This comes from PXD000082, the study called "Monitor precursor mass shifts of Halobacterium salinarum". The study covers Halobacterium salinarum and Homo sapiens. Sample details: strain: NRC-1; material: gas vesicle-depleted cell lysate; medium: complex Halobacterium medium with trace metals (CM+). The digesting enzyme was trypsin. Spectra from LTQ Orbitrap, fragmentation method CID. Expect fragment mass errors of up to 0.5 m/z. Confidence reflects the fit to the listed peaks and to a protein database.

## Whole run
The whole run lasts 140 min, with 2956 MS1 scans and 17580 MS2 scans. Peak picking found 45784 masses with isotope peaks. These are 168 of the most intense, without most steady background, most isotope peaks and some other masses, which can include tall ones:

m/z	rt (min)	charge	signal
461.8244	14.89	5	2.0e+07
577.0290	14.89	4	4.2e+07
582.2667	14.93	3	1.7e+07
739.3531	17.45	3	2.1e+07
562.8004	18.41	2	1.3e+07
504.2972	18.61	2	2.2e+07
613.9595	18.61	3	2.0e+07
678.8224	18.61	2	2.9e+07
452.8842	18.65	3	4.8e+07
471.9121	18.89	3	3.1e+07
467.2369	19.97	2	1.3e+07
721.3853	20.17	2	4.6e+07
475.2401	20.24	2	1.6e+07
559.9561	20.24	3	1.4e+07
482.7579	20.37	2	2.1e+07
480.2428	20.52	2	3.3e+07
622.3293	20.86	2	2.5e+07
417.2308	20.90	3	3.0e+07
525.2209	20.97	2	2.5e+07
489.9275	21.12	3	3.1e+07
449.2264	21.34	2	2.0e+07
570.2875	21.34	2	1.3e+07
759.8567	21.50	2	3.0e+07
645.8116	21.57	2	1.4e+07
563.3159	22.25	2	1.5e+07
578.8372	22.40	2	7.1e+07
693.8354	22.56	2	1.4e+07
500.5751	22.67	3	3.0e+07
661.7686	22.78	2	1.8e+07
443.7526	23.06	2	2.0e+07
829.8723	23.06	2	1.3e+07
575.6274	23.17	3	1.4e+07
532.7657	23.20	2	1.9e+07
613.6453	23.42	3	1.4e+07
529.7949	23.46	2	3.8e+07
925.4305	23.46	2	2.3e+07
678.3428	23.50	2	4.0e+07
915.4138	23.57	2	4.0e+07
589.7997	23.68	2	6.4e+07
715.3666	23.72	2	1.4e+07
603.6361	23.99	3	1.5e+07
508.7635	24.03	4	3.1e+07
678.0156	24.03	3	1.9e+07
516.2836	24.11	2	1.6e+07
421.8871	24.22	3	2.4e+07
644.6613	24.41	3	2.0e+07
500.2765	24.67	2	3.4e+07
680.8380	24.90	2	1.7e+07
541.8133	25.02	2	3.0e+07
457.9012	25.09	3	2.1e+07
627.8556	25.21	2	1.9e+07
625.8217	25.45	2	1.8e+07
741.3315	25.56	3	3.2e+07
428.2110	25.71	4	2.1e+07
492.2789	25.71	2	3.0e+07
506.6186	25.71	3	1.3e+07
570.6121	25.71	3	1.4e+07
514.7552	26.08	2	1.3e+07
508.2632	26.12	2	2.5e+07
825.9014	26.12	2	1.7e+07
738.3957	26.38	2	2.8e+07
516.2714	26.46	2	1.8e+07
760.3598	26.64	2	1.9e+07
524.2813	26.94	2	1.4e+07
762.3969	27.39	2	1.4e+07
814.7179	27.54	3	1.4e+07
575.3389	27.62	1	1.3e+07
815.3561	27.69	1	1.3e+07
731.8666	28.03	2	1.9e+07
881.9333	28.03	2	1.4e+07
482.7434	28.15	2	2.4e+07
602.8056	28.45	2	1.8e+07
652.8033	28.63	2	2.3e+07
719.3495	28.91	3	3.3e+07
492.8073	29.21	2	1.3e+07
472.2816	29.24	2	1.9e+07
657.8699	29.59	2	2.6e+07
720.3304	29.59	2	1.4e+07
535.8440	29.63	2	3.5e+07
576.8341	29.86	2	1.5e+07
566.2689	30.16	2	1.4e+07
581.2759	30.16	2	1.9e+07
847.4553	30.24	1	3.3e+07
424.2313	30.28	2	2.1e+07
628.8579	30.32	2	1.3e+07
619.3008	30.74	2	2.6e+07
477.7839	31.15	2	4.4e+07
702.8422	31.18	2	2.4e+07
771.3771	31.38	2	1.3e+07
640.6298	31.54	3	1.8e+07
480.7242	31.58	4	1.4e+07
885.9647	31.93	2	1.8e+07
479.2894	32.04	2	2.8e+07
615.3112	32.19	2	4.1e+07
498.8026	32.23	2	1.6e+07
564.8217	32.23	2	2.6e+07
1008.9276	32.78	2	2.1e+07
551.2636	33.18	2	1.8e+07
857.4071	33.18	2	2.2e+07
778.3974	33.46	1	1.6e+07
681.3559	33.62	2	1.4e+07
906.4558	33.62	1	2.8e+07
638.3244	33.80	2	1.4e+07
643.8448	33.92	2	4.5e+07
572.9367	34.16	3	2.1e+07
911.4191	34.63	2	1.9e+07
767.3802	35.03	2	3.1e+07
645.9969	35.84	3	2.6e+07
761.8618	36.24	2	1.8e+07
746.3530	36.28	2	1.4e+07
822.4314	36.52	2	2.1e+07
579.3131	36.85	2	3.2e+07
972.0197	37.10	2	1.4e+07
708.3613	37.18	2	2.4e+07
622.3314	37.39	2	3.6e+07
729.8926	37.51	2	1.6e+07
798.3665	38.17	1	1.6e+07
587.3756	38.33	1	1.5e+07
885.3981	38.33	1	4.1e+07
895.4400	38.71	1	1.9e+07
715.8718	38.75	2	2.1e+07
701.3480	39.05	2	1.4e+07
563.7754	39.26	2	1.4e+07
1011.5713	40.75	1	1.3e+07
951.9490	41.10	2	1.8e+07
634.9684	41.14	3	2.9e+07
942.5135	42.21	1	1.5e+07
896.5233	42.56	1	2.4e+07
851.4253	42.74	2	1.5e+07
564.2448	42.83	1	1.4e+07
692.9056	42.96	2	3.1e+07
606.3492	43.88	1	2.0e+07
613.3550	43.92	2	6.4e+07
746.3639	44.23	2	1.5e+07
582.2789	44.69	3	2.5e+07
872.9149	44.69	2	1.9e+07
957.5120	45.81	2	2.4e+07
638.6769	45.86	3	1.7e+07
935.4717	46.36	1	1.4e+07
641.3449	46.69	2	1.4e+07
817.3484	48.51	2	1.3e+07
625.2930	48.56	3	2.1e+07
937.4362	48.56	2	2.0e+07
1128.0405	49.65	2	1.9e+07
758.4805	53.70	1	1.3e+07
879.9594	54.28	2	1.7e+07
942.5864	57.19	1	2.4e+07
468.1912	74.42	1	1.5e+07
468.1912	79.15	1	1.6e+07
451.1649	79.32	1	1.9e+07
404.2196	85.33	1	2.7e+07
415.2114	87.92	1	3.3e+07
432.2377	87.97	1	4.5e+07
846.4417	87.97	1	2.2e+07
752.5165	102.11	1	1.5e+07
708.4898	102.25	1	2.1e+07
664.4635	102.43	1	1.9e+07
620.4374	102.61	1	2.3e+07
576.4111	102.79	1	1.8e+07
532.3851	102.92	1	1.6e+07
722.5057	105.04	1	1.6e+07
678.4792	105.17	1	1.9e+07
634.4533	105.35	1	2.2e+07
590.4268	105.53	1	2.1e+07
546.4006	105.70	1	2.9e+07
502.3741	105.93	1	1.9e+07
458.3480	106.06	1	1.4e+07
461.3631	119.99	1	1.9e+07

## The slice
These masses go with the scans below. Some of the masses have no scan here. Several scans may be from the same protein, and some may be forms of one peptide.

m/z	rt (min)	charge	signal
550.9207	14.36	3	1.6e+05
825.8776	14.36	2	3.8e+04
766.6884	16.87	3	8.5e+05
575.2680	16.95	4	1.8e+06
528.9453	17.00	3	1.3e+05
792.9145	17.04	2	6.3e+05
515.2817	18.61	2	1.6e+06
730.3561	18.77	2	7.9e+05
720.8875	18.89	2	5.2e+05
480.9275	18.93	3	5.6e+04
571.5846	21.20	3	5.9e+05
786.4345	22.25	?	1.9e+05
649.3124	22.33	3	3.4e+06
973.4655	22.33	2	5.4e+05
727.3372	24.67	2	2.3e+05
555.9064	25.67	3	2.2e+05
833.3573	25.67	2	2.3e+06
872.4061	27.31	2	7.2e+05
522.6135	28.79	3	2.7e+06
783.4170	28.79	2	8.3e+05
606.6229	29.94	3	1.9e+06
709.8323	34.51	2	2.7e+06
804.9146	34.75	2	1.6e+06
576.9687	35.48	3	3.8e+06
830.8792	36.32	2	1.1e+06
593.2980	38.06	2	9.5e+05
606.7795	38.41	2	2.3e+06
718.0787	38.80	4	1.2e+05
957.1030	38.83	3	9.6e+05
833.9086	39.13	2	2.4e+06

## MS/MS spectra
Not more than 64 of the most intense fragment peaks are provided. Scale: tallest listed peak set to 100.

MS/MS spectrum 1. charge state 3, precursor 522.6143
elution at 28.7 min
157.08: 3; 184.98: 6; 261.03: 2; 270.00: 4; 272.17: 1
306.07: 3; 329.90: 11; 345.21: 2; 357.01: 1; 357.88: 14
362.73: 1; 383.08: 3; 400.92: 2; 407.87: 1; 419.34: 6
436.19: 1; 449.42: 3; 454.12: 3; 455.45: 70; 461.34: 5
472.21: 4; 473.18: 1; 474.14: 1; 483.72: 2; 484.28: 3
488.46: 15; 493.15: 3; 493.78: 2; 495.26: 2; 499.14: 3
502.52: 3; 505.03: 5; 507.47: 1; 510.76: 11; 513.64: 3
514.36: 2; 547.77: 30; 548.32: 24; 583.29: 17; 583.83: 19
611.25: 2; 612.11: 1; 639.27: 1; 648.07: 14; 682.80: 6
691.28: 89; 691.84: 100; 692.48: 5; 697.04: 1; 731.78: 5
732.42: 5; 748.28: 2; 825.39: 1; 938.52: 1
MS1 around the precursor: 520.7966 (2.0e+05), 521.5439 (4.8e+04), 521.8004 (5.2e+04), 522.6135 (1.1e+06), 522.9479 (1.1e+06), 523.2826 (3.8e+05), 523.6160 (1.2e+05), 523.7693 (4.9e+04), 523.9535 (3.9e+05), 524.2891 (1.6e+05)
Leading candidate: ALSEAGAEIIHEGLR
Confidence in the match: 0.99
Peak annotations:
419.34 → y7^2+
483.72 → y8^2+
547.77 → y10^2+
583.29 → y11^2+
648.07 → y12^2+
691.84 → y13^2+
184.98 → b2
472.21 → b5
455.45 → y13-H2O^3+
510.76 → y9-NH3^2+ or y9-H2O^2+
473.18 → b5 isotope

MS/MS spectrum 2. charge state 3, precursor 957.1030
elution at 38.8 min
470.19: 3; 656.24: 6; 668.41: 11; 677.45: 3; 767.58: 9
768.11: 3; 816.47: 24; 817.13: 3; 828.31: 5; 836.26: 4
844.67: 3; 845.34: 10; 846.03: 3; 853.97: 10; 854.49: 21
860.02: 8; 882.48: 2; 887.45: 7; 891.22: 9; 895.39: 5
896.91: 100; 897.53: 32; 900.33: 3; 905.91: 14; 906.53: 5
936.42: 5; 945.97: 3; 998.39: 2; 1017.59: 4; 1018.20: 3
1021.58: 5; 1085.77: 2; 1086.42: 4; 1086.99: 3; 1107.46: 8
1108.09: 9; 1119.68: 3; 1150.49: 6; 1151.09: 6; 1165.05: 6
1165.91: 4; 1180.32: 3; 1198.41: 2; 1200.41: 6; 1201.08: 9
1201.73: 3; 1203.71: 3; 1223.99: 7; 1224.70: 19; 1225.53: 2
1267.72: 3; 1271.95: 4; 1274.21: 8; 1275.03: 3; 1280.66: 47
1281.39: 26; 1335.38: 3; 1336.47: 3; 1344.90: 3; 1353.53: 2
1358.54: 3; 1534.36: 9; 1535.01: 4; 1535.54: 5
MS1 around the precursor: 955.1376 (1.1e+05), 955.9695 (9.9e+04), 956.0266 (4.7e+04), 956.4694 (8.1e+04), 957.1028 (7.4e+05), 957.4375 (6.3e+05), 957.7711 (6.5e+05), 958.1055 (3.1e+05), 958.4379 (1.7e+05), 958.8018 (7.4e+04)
Leading candidate: PGPAFADGDAVSLHPIEDEDHEFIQY
Confidence in the match: 0.99
Peak annotations:
936.42 → y15^2+
1021.58 → y17^2+
1107.46 → y19^2+
1165.05 → y20^2+
1274.21 → y22^2+
905.91 → y24^3+
470.19 → b5
656.24 → b7
828.31 → b9
998.39 → b11
668.41 → b14^2+
895.39 → b18^2+
1017.59 → b20^2+
1150.49 → b22^2+
767.58 → b22^3+
1223.99 → b23^2+
816.47 → b23^3+
1280.66 → b24^2+
854.49 → b24^3+
1344.90 → b25^2+
896.91 → b25^3+

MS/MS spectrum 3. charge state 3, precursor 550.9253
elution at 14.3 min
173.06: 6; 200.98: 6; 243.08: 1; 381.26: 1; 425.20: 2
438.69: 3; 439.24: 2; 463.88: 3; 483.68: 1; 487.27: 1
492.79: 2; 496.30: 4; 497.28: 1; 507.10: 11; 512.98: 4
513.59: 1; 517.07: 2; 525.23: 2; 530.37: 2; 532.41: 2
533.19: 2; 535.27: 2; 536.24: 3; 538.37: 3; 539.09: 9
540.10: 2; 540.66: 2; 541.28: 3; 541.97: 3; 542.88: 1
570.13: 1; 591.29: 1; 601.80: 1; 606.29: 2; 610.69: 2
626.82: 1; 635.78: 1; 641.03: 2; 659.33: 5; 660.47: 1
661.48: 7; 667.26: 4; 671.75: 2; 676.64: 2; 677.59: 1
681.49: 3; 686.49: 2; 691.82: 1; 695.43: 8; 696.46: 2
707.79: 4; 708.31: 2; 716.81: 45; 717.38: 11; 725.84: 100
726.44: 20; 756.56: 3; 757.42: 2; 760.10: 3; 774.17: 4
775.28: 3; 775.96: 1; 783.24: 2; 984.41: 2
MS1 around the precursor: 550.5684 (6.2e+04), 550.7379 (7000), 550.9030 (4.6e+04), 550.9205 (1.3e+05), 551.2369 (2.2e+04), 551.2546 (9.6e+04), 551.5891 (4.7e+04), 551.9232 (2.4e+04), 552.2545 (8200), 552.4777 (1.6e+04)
Leading candidate: TVETHEGTEIEYDK
Confidence in the match: 0.90
Peak annotations:
667.26 → y5
661.48 → y11^2+
725.84 → y12^2+
200.98 → b2
492.79 → b9^2+
695.43 → b12^2+
536.24 → y4-H2O
716.81 → y12-H2O^2+
173.06 → a2

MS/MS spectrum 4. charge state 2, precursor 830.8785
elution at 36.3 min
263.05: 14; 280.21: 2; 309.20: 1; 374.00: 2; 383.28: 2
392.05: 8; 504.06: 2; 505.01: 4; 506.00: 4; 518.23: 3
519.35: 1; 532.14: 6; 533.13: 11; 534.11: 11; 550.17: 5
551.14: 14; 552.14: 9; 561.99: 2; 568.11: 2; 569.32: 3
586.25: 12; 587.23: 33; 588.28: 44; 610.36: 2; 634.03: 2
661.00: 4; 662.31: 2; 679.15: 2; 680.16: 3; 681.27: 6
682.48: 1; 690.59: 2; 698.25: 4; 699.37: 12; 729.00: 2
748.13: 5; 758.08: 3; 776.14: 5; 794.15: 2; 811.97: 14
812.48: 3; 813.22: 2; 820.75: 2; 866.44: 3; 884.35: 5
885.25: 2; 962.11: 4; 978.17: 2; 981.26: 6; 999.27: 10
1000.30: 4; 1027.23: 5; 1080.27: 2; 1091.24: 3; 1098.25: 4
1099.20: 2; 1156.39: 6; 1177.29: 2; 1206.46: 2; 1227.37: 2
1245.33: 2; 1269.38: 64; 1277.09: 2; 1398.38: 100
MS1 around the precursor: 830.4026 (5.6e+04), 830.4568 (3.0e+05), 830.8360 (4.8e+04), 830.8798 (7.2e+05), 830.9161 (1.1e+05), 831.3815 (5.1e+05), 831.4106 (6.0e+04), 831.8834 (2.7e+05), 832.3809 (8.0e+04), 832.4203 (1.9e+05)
Leading candidate: TMLADSGHDVEIEPF
Confidence in the match: 0.99
Peak annotations:
263.05 → y2
392.05 → y3
505.01 → y4
532.14 → b5
813.22 → b8
1027.23 → b10
1156.39 → b11
1269.38 → b12
1398.38 → b13
374.00 → y3-H2O
504.06 → a5
999.27 → a10

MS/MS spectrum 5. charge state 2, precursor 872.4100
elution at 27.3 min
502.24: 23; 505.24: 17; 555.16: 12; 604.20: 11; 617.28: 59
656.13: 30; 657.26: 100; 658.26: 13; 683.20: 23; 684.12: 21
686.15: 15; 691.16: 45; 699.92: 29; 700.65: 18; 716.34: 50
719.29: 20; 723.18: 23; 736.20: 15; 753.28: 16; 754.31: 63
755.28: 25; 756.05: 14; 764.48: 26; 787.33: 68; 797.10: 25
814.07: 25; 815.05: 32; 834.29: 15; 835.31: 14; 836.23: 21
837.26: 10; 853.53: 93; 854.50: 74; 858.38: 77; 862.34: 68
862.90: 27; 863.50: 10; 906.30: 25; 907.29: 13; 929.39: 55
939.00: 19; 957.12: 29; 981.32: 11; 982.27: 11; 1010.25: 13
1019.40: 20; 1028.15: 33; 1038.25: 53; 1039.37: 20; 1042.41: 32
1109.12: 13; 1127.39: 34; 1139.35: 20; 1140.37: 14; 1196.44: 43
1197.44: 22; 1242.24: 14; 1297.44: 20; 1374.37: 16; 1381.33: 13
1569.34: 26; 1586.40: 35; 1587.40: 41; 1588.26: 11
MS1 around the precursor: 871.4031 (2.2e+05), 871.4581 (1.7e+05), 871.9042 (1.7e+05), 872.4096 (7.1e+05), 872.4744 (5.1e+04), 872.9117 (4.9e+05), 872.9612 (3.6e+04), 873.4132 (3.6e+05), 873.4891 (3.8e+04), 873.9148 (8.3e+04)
Leading candidate: EVDDDGALAAAVDGNGVR
Confidence in the match: 0.99
Peak annotations:
502.24 → y5
617.28 → y6
716.34 → y7
787.33 → y8
858.38 → y9
929.39 → y10
1042.41 → y11
700.65 → y15^2+
815.05 → b8
957.12 → b10
1028.15 → b11
1127.39 → b12
1242.24 → b13
797.10 → b8-H2O
1010.25 → b11-H2O

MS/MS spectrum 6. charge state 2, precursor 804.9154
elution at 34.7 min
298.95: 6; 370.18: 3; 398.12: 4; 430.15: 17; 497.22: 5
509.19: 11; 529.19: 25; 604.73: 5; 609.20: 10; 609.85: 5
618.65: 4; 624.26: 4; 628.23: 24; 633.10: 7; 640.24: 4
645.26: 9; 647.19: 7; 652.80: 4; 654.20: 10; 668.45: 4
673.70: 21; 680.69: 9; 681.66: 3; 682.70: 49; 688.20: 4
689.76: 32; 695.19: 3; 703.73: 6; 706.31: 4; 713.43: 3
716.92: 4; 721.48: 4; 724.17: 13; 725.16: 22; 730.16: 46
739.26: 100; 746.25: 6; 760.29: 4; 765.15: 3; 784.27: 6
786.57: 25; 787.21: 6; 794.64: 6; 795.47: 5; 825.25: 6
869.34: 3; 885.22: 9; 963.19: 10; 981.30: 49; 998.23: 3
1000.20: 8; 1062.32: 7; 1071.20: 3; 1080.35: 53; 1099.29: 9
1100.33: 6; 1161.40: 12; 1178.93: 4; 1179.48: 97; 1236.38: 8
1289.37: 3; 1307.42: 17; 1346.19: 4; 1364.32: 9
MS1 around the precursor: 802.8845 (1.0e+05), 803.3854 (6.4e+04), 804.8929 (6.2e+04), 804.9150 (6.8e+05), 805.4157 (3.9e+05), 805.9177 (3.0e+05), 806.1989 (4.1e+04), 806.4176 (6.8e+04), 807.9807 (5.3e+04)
Leading candidate: EHAEAADTGVVVGAGLL
Confidence in the match: 0.99
Peak annotations:
430.15 → y5
529.19 → y6
628.23 → y7
784.27 → y9
885.22 → y10
609.20 → b6
724.17 → b7
825.25 → b8
981.30 → b10
1080.35 → b11
1179.48 → b12
1236.38 → b13
1307.42 → b14
654.20 → b14^2+
682.70 → b15^2+
739.26 → b16^2+
963.19 → b10-H2O
1062.32 → b11-H2O
1161.40 → b12-H2O
673.70 → b15-H2O^2+

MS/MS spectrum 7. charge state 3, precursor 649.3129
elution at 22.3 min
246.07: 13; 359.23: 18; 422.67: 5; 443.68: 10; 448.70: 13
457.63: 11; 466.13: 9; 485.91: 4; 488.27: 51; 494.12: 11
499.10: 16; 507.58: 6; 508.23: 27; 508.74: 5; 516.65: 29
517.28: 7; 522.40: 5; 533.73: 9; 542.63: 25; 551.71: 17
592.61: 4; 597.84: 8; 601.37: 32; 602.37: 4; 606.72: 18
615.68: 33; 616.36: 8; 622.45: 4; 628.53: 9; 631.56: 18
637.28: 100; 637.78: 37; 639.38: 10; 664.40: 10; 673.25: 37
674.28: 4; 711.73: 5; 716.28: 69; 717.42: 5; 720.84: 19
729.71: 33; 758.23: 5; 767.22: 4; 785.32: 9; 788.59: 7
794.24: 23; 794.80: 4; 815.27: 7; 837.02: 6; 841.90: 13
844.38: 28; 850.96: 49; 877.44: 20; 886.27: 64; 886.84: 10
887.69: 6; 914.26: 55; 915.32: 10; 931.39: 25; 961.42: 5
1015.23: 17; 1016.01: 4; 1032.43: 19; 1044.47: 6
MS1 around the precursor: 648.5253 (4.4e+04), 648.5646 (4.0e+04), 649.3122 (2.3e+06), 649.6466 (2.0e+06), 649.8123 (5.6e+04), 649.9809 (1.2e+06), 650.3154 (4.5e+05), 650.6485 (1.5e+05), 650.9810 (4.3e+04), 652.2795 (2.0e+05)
Leading candidate: FTDHEAGGVTSQDIELAR
Confidence in the match: 0.99
Peak annotations:
246.07 → y2
359.23 → y3
488.27 → y4
601.37 → y5
716.28 → y6
844.38 → y7
422.67 → y7^2+
931.39 → y8
466.13 → y8^2+
1032.43 → y9
516.65 → y9^2+
758.23 → b7
815.27 → b8
914.26 → b9
457.63 → b9^2+
1015.23 → b10
551.71 → b11^2+
615.68 → b12^2+
673.25 → b13^2+
729.71 → b14^2+
794.24 → b15^2+
850.96 → b16^2+
886.27 → b17^2+
448.70 → b9-H2O^2+
499.10 → b10-H2O^2+
542.63 → b11-H2O^2+
606.72 → b12-H2O^2+
664.40 → b13-H2O^2+
720.84 → b14-H2O^2+
785.32 → b15-H2O^2+
841.90 → b16-H2O^2+
877.44 → b17-H2O^2+
602.37 → y5 isotope
717.42 → y6 isotope
915.32 → b9 isotope

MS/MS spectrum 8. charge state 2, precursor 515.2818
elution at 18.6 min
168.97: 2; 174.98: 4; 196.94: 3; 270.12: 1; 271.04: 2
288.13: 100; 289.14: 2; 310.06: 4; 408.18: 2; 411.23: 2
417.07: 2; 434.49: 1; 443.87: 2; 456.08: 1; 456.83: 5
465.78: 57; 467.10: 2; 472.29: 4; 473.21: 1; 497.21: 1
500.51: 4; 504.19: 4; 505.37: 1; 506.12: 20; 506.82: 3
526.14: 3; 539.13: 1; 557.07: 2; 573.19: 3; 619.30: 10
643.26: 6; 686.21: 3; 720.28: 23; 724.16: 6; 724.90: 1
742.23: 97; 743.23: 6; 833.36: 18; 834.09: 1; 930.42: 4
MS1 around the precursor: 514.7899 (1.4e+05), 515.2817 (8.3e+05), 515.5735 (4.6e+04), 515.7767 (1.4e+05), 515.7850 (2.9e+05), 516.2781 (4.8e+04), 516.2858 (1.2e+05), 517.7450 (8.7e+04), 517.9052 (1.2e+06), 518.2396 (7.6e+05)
Leading candidate: VPLTDTDIR
Confidence in the match: 0.99
Peak annotations:
174.98 → y1
288.13 → y2
504.19 → y4
619.30 → y5
720.28 → y6
833.36 → y7
930.42 → y8
465.78 → y8^2+
196.94 → b2
411.23 → b4
526.14 → b5
742.23 → b7
271.04 → y2-NH3
724.16 → b7-H2O
168.97 → a2
506.12 → p-H2O^2+
505.37 → y4 isotope
743.23 → b7 isotope

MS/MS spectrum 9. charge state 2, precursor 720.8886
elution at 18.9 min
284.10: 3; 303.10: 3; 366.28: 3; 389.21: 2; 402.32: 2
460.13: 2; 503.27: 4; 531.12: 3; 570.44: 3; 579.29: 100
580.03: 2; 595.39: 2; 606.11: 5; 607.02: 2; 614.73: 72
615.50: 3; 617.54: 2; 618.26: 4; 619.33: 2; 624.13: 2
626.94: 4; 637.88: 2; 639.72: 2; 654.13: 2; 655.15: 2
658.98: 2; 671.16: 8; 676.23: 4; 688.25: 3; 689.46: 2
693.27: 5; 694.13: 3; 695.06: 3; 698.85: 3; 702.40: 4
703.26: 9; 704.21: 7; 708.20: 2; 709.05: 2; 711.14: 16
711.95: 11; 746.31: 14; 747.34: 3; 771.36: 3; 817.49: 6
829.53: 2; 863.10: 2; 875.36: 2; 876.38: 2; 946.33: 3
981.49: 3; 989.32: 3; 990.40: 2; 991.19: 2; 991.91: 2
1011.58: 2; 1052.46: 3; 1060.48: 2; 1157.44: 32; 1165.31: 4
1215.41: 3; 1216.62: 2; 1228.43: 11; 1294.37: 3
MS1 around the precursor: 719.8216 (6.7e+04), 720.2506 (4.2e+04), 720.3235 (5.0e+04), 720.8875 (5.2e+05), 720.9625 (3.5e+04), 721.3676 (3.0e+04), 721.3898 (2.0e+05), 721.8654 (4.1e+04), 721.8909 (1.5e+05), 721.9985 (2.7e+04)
Leading candidate: VLAPNEASQAALEK
Confidence in the match: 0.99
Peak annotations:
389.21 → y3
460.13 → y4
531.12 → y5
746.31 → y7
817.49 → y8
946.33 → y9
1157.44 → y11
579.29 → y11^2+
1228.43 → y12
614.73 → y12^2+
671.16 → y13^2+
284.10 → b3
624.13 → b6
695.06 → b7
981.49 → b10
1052.46 → b11
1165.31 → b12
1294.37 → b13
606.11 → b6-H2O
607.02 → b6-H2O isotope
747.34 → y7 isotope

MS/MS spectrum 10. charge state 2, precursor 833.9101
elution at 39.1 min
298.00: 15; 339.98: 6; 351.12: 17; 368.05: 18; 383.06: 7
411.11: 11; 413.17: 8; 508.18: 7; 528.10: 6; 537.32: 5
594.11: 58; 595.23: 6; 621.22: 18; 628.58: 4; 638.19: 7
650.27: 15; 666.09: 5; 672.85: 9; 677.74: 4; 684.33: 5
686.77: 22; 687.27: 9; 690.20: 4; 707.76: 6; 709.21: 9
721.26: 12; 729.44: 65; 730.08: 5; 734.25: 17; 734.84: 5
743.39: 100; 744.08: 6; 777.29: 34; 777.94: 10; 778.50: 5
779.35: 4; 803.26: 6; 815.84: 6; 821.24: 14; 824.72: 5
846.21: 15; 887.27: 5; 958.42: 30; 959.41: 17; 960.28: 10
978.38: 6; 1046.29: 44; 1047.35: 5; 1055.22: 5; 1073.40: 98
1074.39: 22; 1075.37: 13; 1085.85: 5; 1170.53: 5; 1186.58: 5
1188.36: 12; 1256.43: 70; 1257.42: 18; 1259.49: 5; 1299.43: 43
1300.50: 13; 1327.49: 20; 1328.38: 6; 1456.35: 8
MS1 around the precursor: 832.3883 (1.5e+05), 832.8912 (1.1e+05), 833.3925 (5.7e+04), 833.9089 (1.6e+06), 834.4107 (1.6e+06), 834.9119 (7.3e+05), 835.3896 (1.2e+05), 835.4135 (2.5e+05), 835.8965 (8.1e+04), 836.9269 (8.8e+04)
Leading candidate: LPEAPISIHDPEWY
Confidence in the match: 0.99
Peak annotations:
368.05 → y2
594.11 → y4
709.21 → y5
846.21 → y6
1046.29 → y8
1256.43 → y10
628.58 → y10^2+
1327.49 → y11
777.29 → y13^2+
339.98 → b3
411.11 → b4
508.18 → b5
621.22 → b6
821.24 → b8
958.42 → b9
1073.40 → b10
1170.53 → b11
1299.43 → b12
650.27 → b12^2+
743.39 → b13^2+
690.20 → b7-H2O
803.26 → b8-H2O
383.06 → a4
824.72 → p-H2O^2+
595.23 → y4 isotope
1047.35 → y8 isotope
1074.39 → b10 isotope
1257.42 → y10 isotope
1300.50 → b12 isotope
1328.38 → y11 isotope

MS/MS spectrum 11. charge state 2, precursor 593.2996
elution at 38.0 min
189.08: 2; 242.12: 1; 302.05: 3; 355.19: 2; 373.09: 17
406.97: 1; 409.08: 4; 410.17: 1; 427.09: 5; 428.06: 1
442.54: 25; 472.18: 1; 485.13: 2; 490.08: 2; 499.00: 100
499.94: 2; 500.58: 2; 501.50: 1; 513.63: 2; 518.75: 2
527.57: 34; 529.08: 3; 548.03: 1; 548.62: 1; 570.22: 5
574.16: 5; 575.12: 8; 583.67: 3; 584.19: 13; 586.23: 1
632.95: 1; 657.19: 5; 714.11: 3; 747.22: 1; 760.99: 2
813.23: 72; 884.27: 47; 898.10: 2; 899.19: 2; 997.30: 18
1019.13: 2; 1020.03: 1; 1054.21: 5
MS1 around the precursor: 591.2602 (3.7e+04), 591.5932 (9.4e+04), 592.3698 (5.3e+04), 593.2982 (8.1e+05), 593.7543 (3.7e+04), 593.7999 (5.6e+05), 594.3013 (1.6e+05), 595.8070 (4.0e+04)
Leading candidate: HDADFAGVAIGL
Confidence in the match: 0.99
Peak annotations:
189.08 → y2
302.05 → y3
373.09 → y4
472.18 → y5
529.08 → y6
657.19 → b6
714.11 → b7
813.23 → b8
884.27 → b9
442.54 → b9^2+
997.30 → b10
499.00 → b10^2+
1054.21 → b11
527.57 → b11^2+
584.19 → p-H2O^2+

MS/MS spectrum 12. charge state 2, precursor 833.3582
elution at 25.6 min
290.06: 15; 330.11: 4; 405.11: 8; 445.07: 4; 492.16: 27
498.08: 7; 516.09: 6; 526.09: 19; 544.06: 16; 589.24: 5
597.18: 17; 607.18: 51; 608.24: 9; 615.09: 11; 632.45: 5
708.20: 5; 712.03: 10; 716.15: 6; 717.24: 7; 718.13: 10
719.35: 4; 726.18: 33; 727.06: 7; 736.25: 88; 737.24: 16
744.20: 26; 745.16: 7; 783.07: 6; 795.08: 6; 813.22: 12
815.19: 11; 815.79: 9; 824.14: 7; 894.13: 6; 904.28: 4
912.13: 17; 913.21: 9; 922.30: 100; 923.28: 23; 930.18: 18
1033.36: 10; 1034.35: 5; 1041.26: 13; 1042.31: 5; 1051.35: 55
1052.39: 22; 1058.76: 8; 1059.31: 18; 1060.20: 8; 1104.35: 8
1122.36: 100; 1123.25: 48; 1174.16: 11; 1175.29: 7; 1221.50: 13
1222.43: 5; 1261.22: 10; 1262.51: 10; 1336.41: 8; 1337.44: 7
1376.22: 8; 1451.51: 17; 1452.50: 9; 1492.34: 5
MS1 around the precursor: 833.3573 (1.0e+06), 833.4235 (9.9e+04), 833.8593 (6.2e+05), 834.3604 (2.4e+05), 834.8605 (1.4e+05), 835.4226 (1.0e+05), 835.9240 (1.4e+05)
Leading candidate: TLDDVAESVEDSDDR
Confidence in the match: 0.99
Peak annotations:
290.06 → y2
405.11 → y3
492.16 → y4
607.18 → y5
736.25 → y6
922.30 → y8
1051.35 → y9
1122.36 → y10
1221.50 → y11
1336.41 → y12
1451.51 → y13
783.07 → y14^2+
330.11 → b3
445.07 → b4
544.06 → b5
615.09 → b6
744.20 → b7
930.18 → b9
1059.31 → b10
1261.22 → b12
589.24 → y5-H2O
718.13 → y6-H2O
904.28 → y8-H2O
1033.36 → y9-H2O
1104.35 → y10-H2O
717.24 → y13-H2O^2+
597.18 → b6-H2O
813.22 → b8-H2O
1041.26 → b10-H2O
516.09 → a5
526.09 → b5-H2O or y9^2+
726.18 → y13^2+ or b7-H2O
608.24 → y5 isotope
737.24 → y6 isotope
745.16 → b7 isotope
923.28 → y8 isotope
1042.31 → b10-H2O isotope
1052.39 → y9 isotope
1060.20 → b10 isotope
1123.25 → y10 isotope
1222.43 → y11 isotope
1337.44 → y12 isotope
1452.50 → y13 isotope

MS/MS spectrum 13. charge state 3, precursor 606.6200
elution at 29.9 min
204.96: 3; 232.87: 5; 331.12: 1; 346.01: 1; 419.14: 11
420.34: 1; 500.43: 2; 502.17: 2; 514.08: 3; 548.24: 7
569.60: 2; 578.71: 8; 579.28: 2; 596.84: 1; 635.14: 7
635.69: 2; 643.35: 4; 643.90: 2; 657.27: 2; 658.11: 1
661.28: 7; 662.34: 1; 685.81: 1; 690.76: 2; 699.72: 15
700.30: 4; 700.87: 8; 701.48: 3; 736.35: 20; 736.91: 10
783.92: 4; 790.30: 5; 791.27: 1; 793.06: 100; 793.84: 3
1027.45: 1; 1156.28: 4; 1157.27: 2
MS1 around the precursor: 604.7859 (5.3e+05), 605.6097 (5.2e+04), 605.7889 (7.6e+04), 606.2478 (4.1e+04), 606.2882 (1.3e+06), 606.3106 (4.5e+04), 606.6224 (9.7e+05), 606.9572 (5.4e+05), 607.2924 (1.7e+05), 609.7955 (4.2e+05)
Leading candidate: TMLADSGHDVEIEPFR as its M+1 isotope
Confidence in the match: 0.90
Peak annotations:
419.14 → y3
548.24 → y4
661.28 → y5
790.30 → y6
736.35 → y13^2+
793.06 → y14^2+
232.87 → b2
1027.45 → b10
1156.28 → b11
578.71 → b11^2+
635.14 → b12^2+
699.72 → b13^2+
783.92 → y14-H2O^2+
690.76 → b13-H2O^2+
204.96 → a2
662.34 → y5 isotope
791.27 → y6 isotope
1157.27 → b11 isotope

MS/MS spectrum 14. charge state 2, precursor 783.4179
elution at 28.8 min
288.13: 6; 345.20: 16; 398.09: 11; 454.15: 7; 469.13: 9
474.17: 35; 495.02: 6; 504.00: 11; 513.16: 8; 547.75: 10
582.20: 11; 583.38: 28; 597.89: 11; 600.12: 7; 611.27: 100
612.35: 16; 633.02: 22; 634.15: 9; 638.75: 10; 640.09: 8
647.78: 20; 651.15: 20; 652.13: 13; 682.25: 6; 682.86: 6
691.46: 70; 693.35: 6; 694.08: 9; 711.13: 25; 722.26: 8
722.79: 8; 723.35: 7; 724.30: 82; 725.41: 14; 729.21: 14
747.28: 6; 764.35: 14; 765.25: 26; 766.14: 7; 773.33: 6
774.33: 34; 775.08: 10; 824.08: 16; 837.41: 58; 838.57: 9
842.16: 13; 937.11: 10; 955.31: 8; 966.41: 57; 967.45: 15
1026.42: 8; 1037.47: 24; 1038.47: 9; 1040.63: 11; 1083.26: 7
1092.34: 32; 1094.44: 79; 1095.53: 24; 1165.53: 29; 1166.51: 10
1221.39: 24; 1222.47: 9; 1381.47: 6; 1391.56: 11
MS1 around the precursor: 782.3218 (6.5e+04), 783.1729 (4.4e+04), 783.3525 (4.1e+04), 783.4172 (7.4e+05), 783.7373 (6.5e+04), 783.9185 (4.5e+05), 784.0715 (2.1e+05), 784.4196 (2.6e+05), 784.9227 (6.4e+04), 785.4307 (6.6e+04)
The same neutral mass as scan 1, at another charge and at about the same time. Shared peaks include that scan's y10^2+, y11^2+, y12^2+ and y13^2+.
Leading candidate: ALSEAGAEIIHEGLR
Confidence in the match: 0.99
Peak annotations:
288.13 → y2
345.20 → y3
474.17 → y4
611.27 → y5
724.30 → y6
837.41 → y7
966.41 → y8
1037.47 → y9
1094.44 → y10
547.75 → y10^2+
1165.53 → y11
583.38 → y11^2+
647.78 → y12^2+
1381.47 → y13
691.46 → y13^2+
600.12 → b7
729.21 → b8
955.31 → b10
1092.34 → b11
1221.39 → b12
1391.56 → b14
638.75 → y12-H2O^2+
682.25 → y13-H2O^2+
454.15 → b5-H2O
582.20 → b7-H2O
774.33 → p-H2O^2+
612.35 → y5 isotope
725.41 → y6 isotope
838.57 → y7 isotope
967.45 → y8 isotope
1038.47 → y9 isotope
1095.53 → y10 isotope
1166.51 → y11 isotope
1222.47 → b12 isotope

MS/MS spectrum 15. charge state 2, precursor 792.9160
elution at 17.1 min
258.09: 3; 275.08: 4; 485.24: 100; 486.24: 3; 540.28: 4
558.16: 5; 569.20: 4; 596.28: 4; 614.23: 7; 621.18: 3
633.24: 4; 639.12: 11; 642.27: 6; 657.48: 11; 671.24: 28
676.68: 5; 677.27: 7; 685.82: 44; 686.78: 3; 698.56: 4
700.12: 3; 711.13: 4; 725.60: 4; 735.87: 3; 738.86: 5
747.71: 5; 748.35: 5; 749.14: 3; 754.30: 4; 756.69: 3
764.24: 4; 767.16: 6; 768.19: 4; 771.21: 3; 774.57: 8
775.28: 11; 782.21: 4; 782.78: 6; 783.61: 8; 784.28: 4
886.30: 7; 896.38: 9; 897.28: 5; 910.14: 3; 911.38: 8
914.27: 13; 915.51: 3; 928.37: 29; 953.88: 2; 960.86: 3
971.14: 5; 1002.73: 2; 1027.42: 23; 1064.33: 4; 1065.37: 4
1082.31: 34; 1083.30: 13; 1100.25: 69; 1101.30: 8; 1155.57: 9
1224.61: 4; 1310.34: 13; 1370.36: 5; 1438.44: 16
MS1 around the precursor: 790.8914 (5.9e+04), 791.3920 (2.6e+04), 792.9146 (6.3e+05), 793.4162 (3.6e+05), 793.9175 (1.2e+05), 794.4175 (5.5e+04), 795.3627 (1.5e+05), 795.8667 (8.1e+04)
Leading candidate: TISQQVQEGEPIQK
Confidence in the match: 0.99
Peak annotations:
275.08 → y2
485.24 → y4
614.23 → y5
671.24 → y6
928.37 → y8
1027.42 → y9
1155.57 → y10
642.27 → y11^2+
685.82 → y12^2+
558.16 → b5
657.48 → b6
914.27 → b8
1100.25 → b10
1310.34 → b12
1438.44 → b13
258.09 → y2-NH3
596.28 → y5-H2O
782.21 → y7-H2O
911.38 → y8-NH3
540.28 → b5-H2O
639.12 → b6-H2O
767.16 → b7-H2O
896.38 → b8-H2O
1082.31 → b10-H2O
486.24 → y4 isotope
1083.30 → b10-H2O isotope
1101.30 → b10 isotope

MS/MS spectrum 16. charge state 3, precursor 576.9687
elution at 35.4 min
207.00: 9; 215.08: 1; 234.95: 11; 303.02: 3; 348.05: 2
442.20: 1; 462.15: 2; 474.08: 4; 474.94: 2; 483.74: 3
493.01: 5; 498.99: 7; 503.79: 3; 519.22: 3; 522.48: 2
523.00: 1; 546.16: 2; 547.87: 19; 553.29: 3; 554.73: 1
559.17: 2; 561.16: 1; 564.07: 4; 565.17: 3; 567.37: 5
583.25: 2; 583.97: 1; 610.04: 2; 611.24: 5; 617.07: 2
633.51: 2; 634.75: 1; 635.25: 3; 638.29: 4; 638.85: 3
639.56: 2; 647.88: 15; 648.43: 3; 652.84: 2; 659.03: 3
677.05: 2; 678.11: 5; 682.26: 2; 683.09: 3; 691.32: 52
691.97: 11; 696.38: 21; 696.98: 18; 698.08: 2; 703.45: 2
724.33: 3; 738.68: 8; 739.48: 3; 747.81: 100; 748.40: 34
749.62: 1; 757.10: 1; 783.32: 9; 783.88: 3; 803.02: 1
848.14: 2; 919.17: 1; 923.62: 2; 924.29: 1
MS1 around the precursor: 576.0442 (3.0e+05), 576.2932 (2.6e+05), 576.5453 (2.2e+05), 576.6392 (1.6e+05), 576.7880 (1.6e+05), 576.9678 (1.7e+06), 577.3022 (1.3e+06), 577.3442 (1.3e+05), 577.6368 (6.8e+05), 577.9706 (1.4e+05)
Against scan 14, the neutral mass is about 163.06 Da heavier. Recurring here: scan 14's y4, y5, y6, y10^2+, y12^2+ and y13^2+.
Leading candidate: YALSEAGAEIIHEGLR
Confidence in the match: 0.99
Peak annotations:
474.08 → y4
611.24 → y5
724.33 → y6
483.74 → y8^2+
519.22 → y9^2+
547.87 → y10^2+
647.88 → y12^2+
691.32 → y13^2+
747.81 → y14^2+
783.32 → y15^2+
234.95 → b2
348.05 → b3
564.07 → b5
635.25 → b6
738.68 → y14-H2O^2+
207.00 → a2

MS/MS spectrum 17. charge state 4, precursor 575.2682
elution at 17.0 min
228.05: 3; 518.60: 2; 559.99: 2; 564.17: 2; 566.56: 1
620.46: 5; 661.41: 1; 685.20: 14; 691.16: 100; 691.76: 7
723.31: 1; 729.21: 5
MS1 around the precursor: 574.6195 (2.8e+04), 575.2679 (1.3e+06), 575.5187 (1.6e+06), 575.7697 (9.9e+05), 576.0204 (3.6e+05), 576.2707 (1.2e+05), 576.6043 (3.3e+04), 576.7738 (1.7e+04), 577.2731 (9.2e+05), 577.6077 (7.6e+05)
Leading candidate: INPDAHTVETHEGTEIEYDK
Confidence in the match: 0.60
Peak annotations:
691.16 → y18^3+
729.21 → y19^3+
228.05 → b2
685.20 → y18-H2O^3+

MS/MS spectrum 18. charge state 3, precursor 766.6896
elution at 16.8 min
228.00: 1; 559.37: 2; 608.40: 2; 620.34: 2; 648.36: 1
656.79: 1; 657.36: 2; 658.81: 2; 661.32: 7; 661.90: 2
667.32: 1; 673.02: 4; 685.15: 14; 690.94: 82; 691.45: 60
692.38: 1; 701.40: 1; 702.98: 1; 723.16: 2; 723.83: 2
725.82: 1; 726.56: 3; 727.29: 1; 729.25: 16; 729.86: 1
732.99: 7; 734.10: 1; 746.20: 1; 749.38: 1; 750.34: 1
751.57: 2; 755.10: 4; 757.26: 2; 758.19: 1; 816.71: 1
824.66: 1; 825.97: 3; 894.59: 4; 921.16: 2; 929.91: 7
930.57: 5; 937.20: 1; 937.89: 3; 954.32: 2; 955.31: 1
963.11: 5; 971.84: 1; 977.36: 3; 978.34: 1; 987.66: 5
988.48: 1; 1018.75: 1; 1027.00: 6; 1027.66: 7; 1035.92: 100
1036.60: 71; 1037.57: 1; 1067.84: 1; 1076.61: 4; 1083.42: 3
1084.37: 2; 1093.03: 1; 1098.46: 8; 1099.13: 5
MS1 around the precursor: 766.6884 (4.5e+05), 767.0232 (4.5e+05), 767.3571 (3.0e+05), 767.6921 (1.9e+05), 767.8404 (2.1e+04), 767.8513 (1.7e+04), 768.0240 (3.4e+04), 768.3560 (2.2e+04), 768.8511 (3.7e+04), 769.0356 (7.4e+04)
Leading candidate: INPDAHTVETHEGTEIEYDK
Confidence in the match: 0.99
Peak annotations:
954.32 → y8
1083.42 → y9
661.32 → y11^2+
825.97 → y14^2+
894.59 → y15^2+
929.91 → y16^2+
987.66 → y17^2+
1035.92 → y18^2+
690.94 → y18^3+
729.25 → y19^3+
977.36 → b9
673.02 → b12^2+
1076.61 → b19^2+
1027.00 → y18-H2O^2+
685.15 → y18-H2O^3+
955.31 → y8 isotope
978.34 → b9 isotope
1084.37 → y9 isotope

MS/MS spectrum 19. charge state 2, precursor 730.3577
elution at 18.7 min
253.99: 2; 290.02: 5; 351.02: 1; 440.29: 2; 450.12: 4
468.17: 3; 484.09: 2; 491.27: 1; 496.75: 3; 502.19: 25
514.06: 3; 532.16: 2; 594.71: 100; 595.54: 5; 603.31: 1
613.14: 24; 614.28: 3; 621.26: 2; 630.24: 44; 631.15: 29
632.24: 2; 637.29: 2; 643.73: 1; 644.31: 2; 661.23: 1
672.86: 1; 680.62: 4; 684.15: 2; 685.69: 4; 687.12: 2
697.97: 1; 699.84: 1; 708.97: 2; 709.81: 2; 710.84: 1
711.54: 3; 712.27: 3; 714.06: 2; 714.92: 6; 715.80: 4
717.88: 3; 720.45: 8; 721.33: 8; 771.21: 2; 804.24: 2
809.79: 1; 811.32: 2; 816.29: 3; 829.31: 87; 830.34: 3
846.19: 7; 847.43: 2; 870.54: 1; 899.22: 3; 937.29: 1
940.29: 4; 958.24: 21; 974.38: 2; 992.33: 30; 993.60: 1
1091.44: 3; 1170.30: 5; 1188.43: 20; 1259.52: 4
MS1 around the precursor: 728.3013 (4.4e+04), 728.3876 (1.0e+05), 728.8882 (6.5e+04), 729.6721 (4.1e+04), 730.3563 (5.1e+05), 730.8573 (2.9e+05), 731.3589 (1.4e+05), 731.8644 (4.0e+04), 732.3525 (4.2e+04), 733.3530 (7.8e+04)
Leading candidate: VTAPVYPTEPDDR
Confidence in the match: 0.99
Peak annotations:
290.02 → y2
502.19 → y4
829.31 → y7
992.33 → y8
496.75 → y8^2+
1091.44 → y9
1188.43 → y10
594.71 → y10^2+
1259.52 → y11
630.24 → y11^2+
680.62 → y12^2+
468.17 → b5
958.24 → b9
450.12 → b5-H2O
940.29 → b9-H2O
613.14 → y5-H2O or b6-H2O
721.33 → p-H2O^2+
830.34 → y7 isotope

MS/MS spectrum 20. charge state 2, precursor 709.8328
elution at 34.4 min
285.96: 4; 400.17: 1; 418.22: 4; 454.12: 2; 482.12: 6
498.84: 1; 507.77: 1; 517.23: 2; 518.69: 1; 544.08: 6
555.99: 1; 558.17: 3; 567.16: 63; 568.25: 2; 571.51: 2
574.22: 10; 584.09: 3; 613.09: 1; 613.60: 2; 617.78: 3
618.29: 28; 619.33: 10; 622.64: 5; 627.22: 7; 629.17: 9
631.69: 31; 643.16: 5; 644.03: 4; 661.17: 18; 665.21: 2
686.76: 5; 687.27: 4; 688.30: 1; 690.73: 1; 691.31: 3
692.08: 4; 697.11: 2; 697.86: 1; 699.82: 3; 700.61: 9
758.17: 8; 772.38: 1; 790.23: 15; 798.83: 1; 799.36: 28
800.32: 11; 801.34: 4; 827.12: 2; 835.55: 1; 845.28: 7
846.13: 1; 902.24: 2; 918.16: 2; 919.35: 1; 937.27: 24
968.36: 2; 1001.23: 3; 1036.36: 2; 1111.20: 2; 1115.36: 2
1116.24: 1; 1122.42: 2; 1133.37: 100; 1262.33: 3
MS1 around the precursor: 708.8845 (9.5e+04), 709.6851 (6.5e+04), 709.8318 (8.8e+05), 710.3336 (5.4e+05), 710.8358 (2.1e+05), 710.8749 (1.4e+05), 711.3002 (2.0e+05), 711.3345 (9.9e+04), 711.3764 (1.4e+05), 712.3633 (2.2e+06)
Leading candidate: GVEPVFESGVDHF
Confidence in the match: 0.99
Peak annotations:
418.22 → y3
574.22 → y5
661.17 → y6
790.23 → y7
937.27 → y8
1036.36 → y9
1133.37 → y10
567.16 → y10^2+
1262.33 → y11
631.69 → y11^2+
285.96 → b3
482.12 → b5
629.17 → b6
758.17 → b7
845.28 → b8
1001.23 → b10
627.22 → b12^2+
643.16 → y6-H2O
1115.36 → y10-H2O
558.17 → y10-H2O^2+
622.64 → y11-H2O^2+
827.12 → b8-H2O
618.29 → b12-H2O^2+
700.61 → p-H2O^2+
846.13 → b8 isotope
1116.24 → y10-H2O isotope

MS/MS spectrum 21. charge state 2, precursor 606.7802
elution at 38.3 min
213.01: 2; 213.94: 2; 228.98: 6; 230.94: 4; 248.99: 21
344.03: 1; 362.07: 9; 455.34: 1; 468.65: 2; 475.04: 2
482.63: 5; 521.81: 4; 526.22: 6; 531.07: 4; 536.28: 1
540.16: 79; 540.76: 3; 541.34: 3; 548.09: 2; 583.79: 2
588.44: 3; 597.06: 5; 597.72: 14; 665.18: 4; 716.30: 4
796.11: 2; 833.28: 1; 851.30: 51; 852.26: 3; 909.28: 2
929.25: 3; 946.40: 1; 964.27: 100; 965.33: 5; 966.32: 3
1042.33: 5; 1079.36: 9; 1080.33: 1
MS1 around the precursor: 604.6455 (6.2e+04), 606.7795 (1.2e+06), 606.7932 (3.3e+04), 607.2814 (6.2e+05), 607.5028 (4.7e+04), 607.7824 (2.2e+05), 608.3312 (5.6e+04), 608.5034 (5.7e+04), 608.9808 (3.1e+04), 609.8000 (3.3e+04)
Leading candidate: GLLDHEWLDD
Confidence in the match: 0.99
Peak annotations:
248.99 → y2
362.07 → y3
548.09 → y4
929.25 → y7
1042.33 → y8
521.81 → y8^2+
536.28 → b5
665.18 → b6
851.30 → b7
964.27 → b8
482.63 → b8^2+
1079.36 → b9
540.16 → b9^2+
230.94 → y2-H2O
344.03 → y3-H2O
833.28 → b7-H2O
946.40 → b8-H2O
597.72 → p-H2O^2+
852.26 → b7 isotope
965.33 → b8 isotope
1080.33 → b9 isotope

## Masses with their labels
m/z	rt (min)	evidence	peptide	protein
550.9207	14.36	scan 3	TVETHEGTEIEYDK	noxA
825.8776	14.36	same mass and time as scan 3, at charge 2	TVETHEGTEIEYDK	noxA
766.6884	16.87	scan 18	INPDAHTVETHEGTEIEYDK	noxA
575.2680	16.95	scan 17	INPDAHTVETHEGTEIEYDK (uncertain)	noxA, if the peptide is right
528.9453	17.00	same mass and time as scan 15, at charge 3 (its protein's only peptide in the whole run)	TISQQVQEGEPIQK	htlD (rests on one peptide)
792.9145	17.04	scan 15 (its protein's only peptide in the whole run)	TISQQVQEGEPIQK	htlD (rests on one peptide)
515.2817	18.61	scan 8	VPLTDTDIR	ydaJ
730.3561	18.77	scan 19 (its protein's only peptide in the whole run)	VTAPVYPTEPDDR	UPF0201 protein VNG_2454C (Q9HMN9) (rests on one peptide)
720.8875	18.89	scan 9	VLAPNEASQAALEK	ydaJ
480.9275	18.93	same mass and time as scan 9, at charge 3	VLAPNEASQAALEK	ydaJ
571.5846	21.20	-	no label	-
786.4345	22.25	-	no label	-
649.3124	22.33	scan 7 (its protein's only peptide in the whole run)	FTDHEAGGVTSQDIELAR	VNG_1773G (rests on one peptide)
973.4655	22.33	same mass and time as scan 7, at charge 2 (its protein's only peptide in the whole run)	FTDHEAGGVTSQDIELAR	VNG_1773G (rests on one peptide)
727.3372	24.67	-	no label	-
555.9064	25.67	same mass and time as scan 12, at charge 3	TLDDVAESVEDSDDR	ydaJ
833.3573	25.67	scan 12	TLDDVAESVEDSDDR	ydaJ
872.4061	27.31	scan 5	EVDDDGALAAAVDGNGVR	noxA
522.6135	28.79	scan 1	ALSEAGAEIIHEGLR	noxA
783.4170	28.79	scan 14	ALSEAGAEIIHEGLR	noxA
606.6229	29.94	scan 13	TMLADSGHDVEIEPFR as its M+1 isotope	noxA
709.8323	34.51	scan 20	GVEPVFESGVDHF	noxA
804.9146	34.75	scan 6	EHAEAADTGVVVGAGLL	noxA
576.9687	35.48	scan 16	YALSEAGAEIIHEGLR	noxA
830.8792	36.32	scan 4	TMLADSGHDVEIEPF	noxA
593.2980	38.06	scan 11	HDADFAGVAIGL	noxA
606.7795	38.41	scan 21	GLLDHEWLDD	ydaJ
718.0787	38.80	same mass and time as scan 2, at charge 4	PGPAFADGDAVSLHPIEDEDHEFIQY	ydaJ
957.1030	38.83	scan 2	PGPAFADGDAVSLHPIEDEDHEFIQY	ydaJ
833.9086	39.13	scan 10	LPEAPISIHDPEWY	noxA

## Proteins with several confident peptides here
- Scans 1, 3, 4, 5, 6, 10, 11, 13, 14, 16, 18 and 20: 11 peptides of Flavin-dependent pyridine nucleotideoxidoreductase (noxA, Q9HP48). These scans cover residues 54-67, 83-102, 138-154, 181-196, 199-241 and 308-323 of its 417 residues. Scan 17 may belong here too.
- Scans 2, 8, 9, 12 and 21: 5 peptides of Acetyltransferase (ydaJ, Q9HMZ2). These scans cover residues 2-27, 36-59, 140-153 and 179-188 of its 188 residues.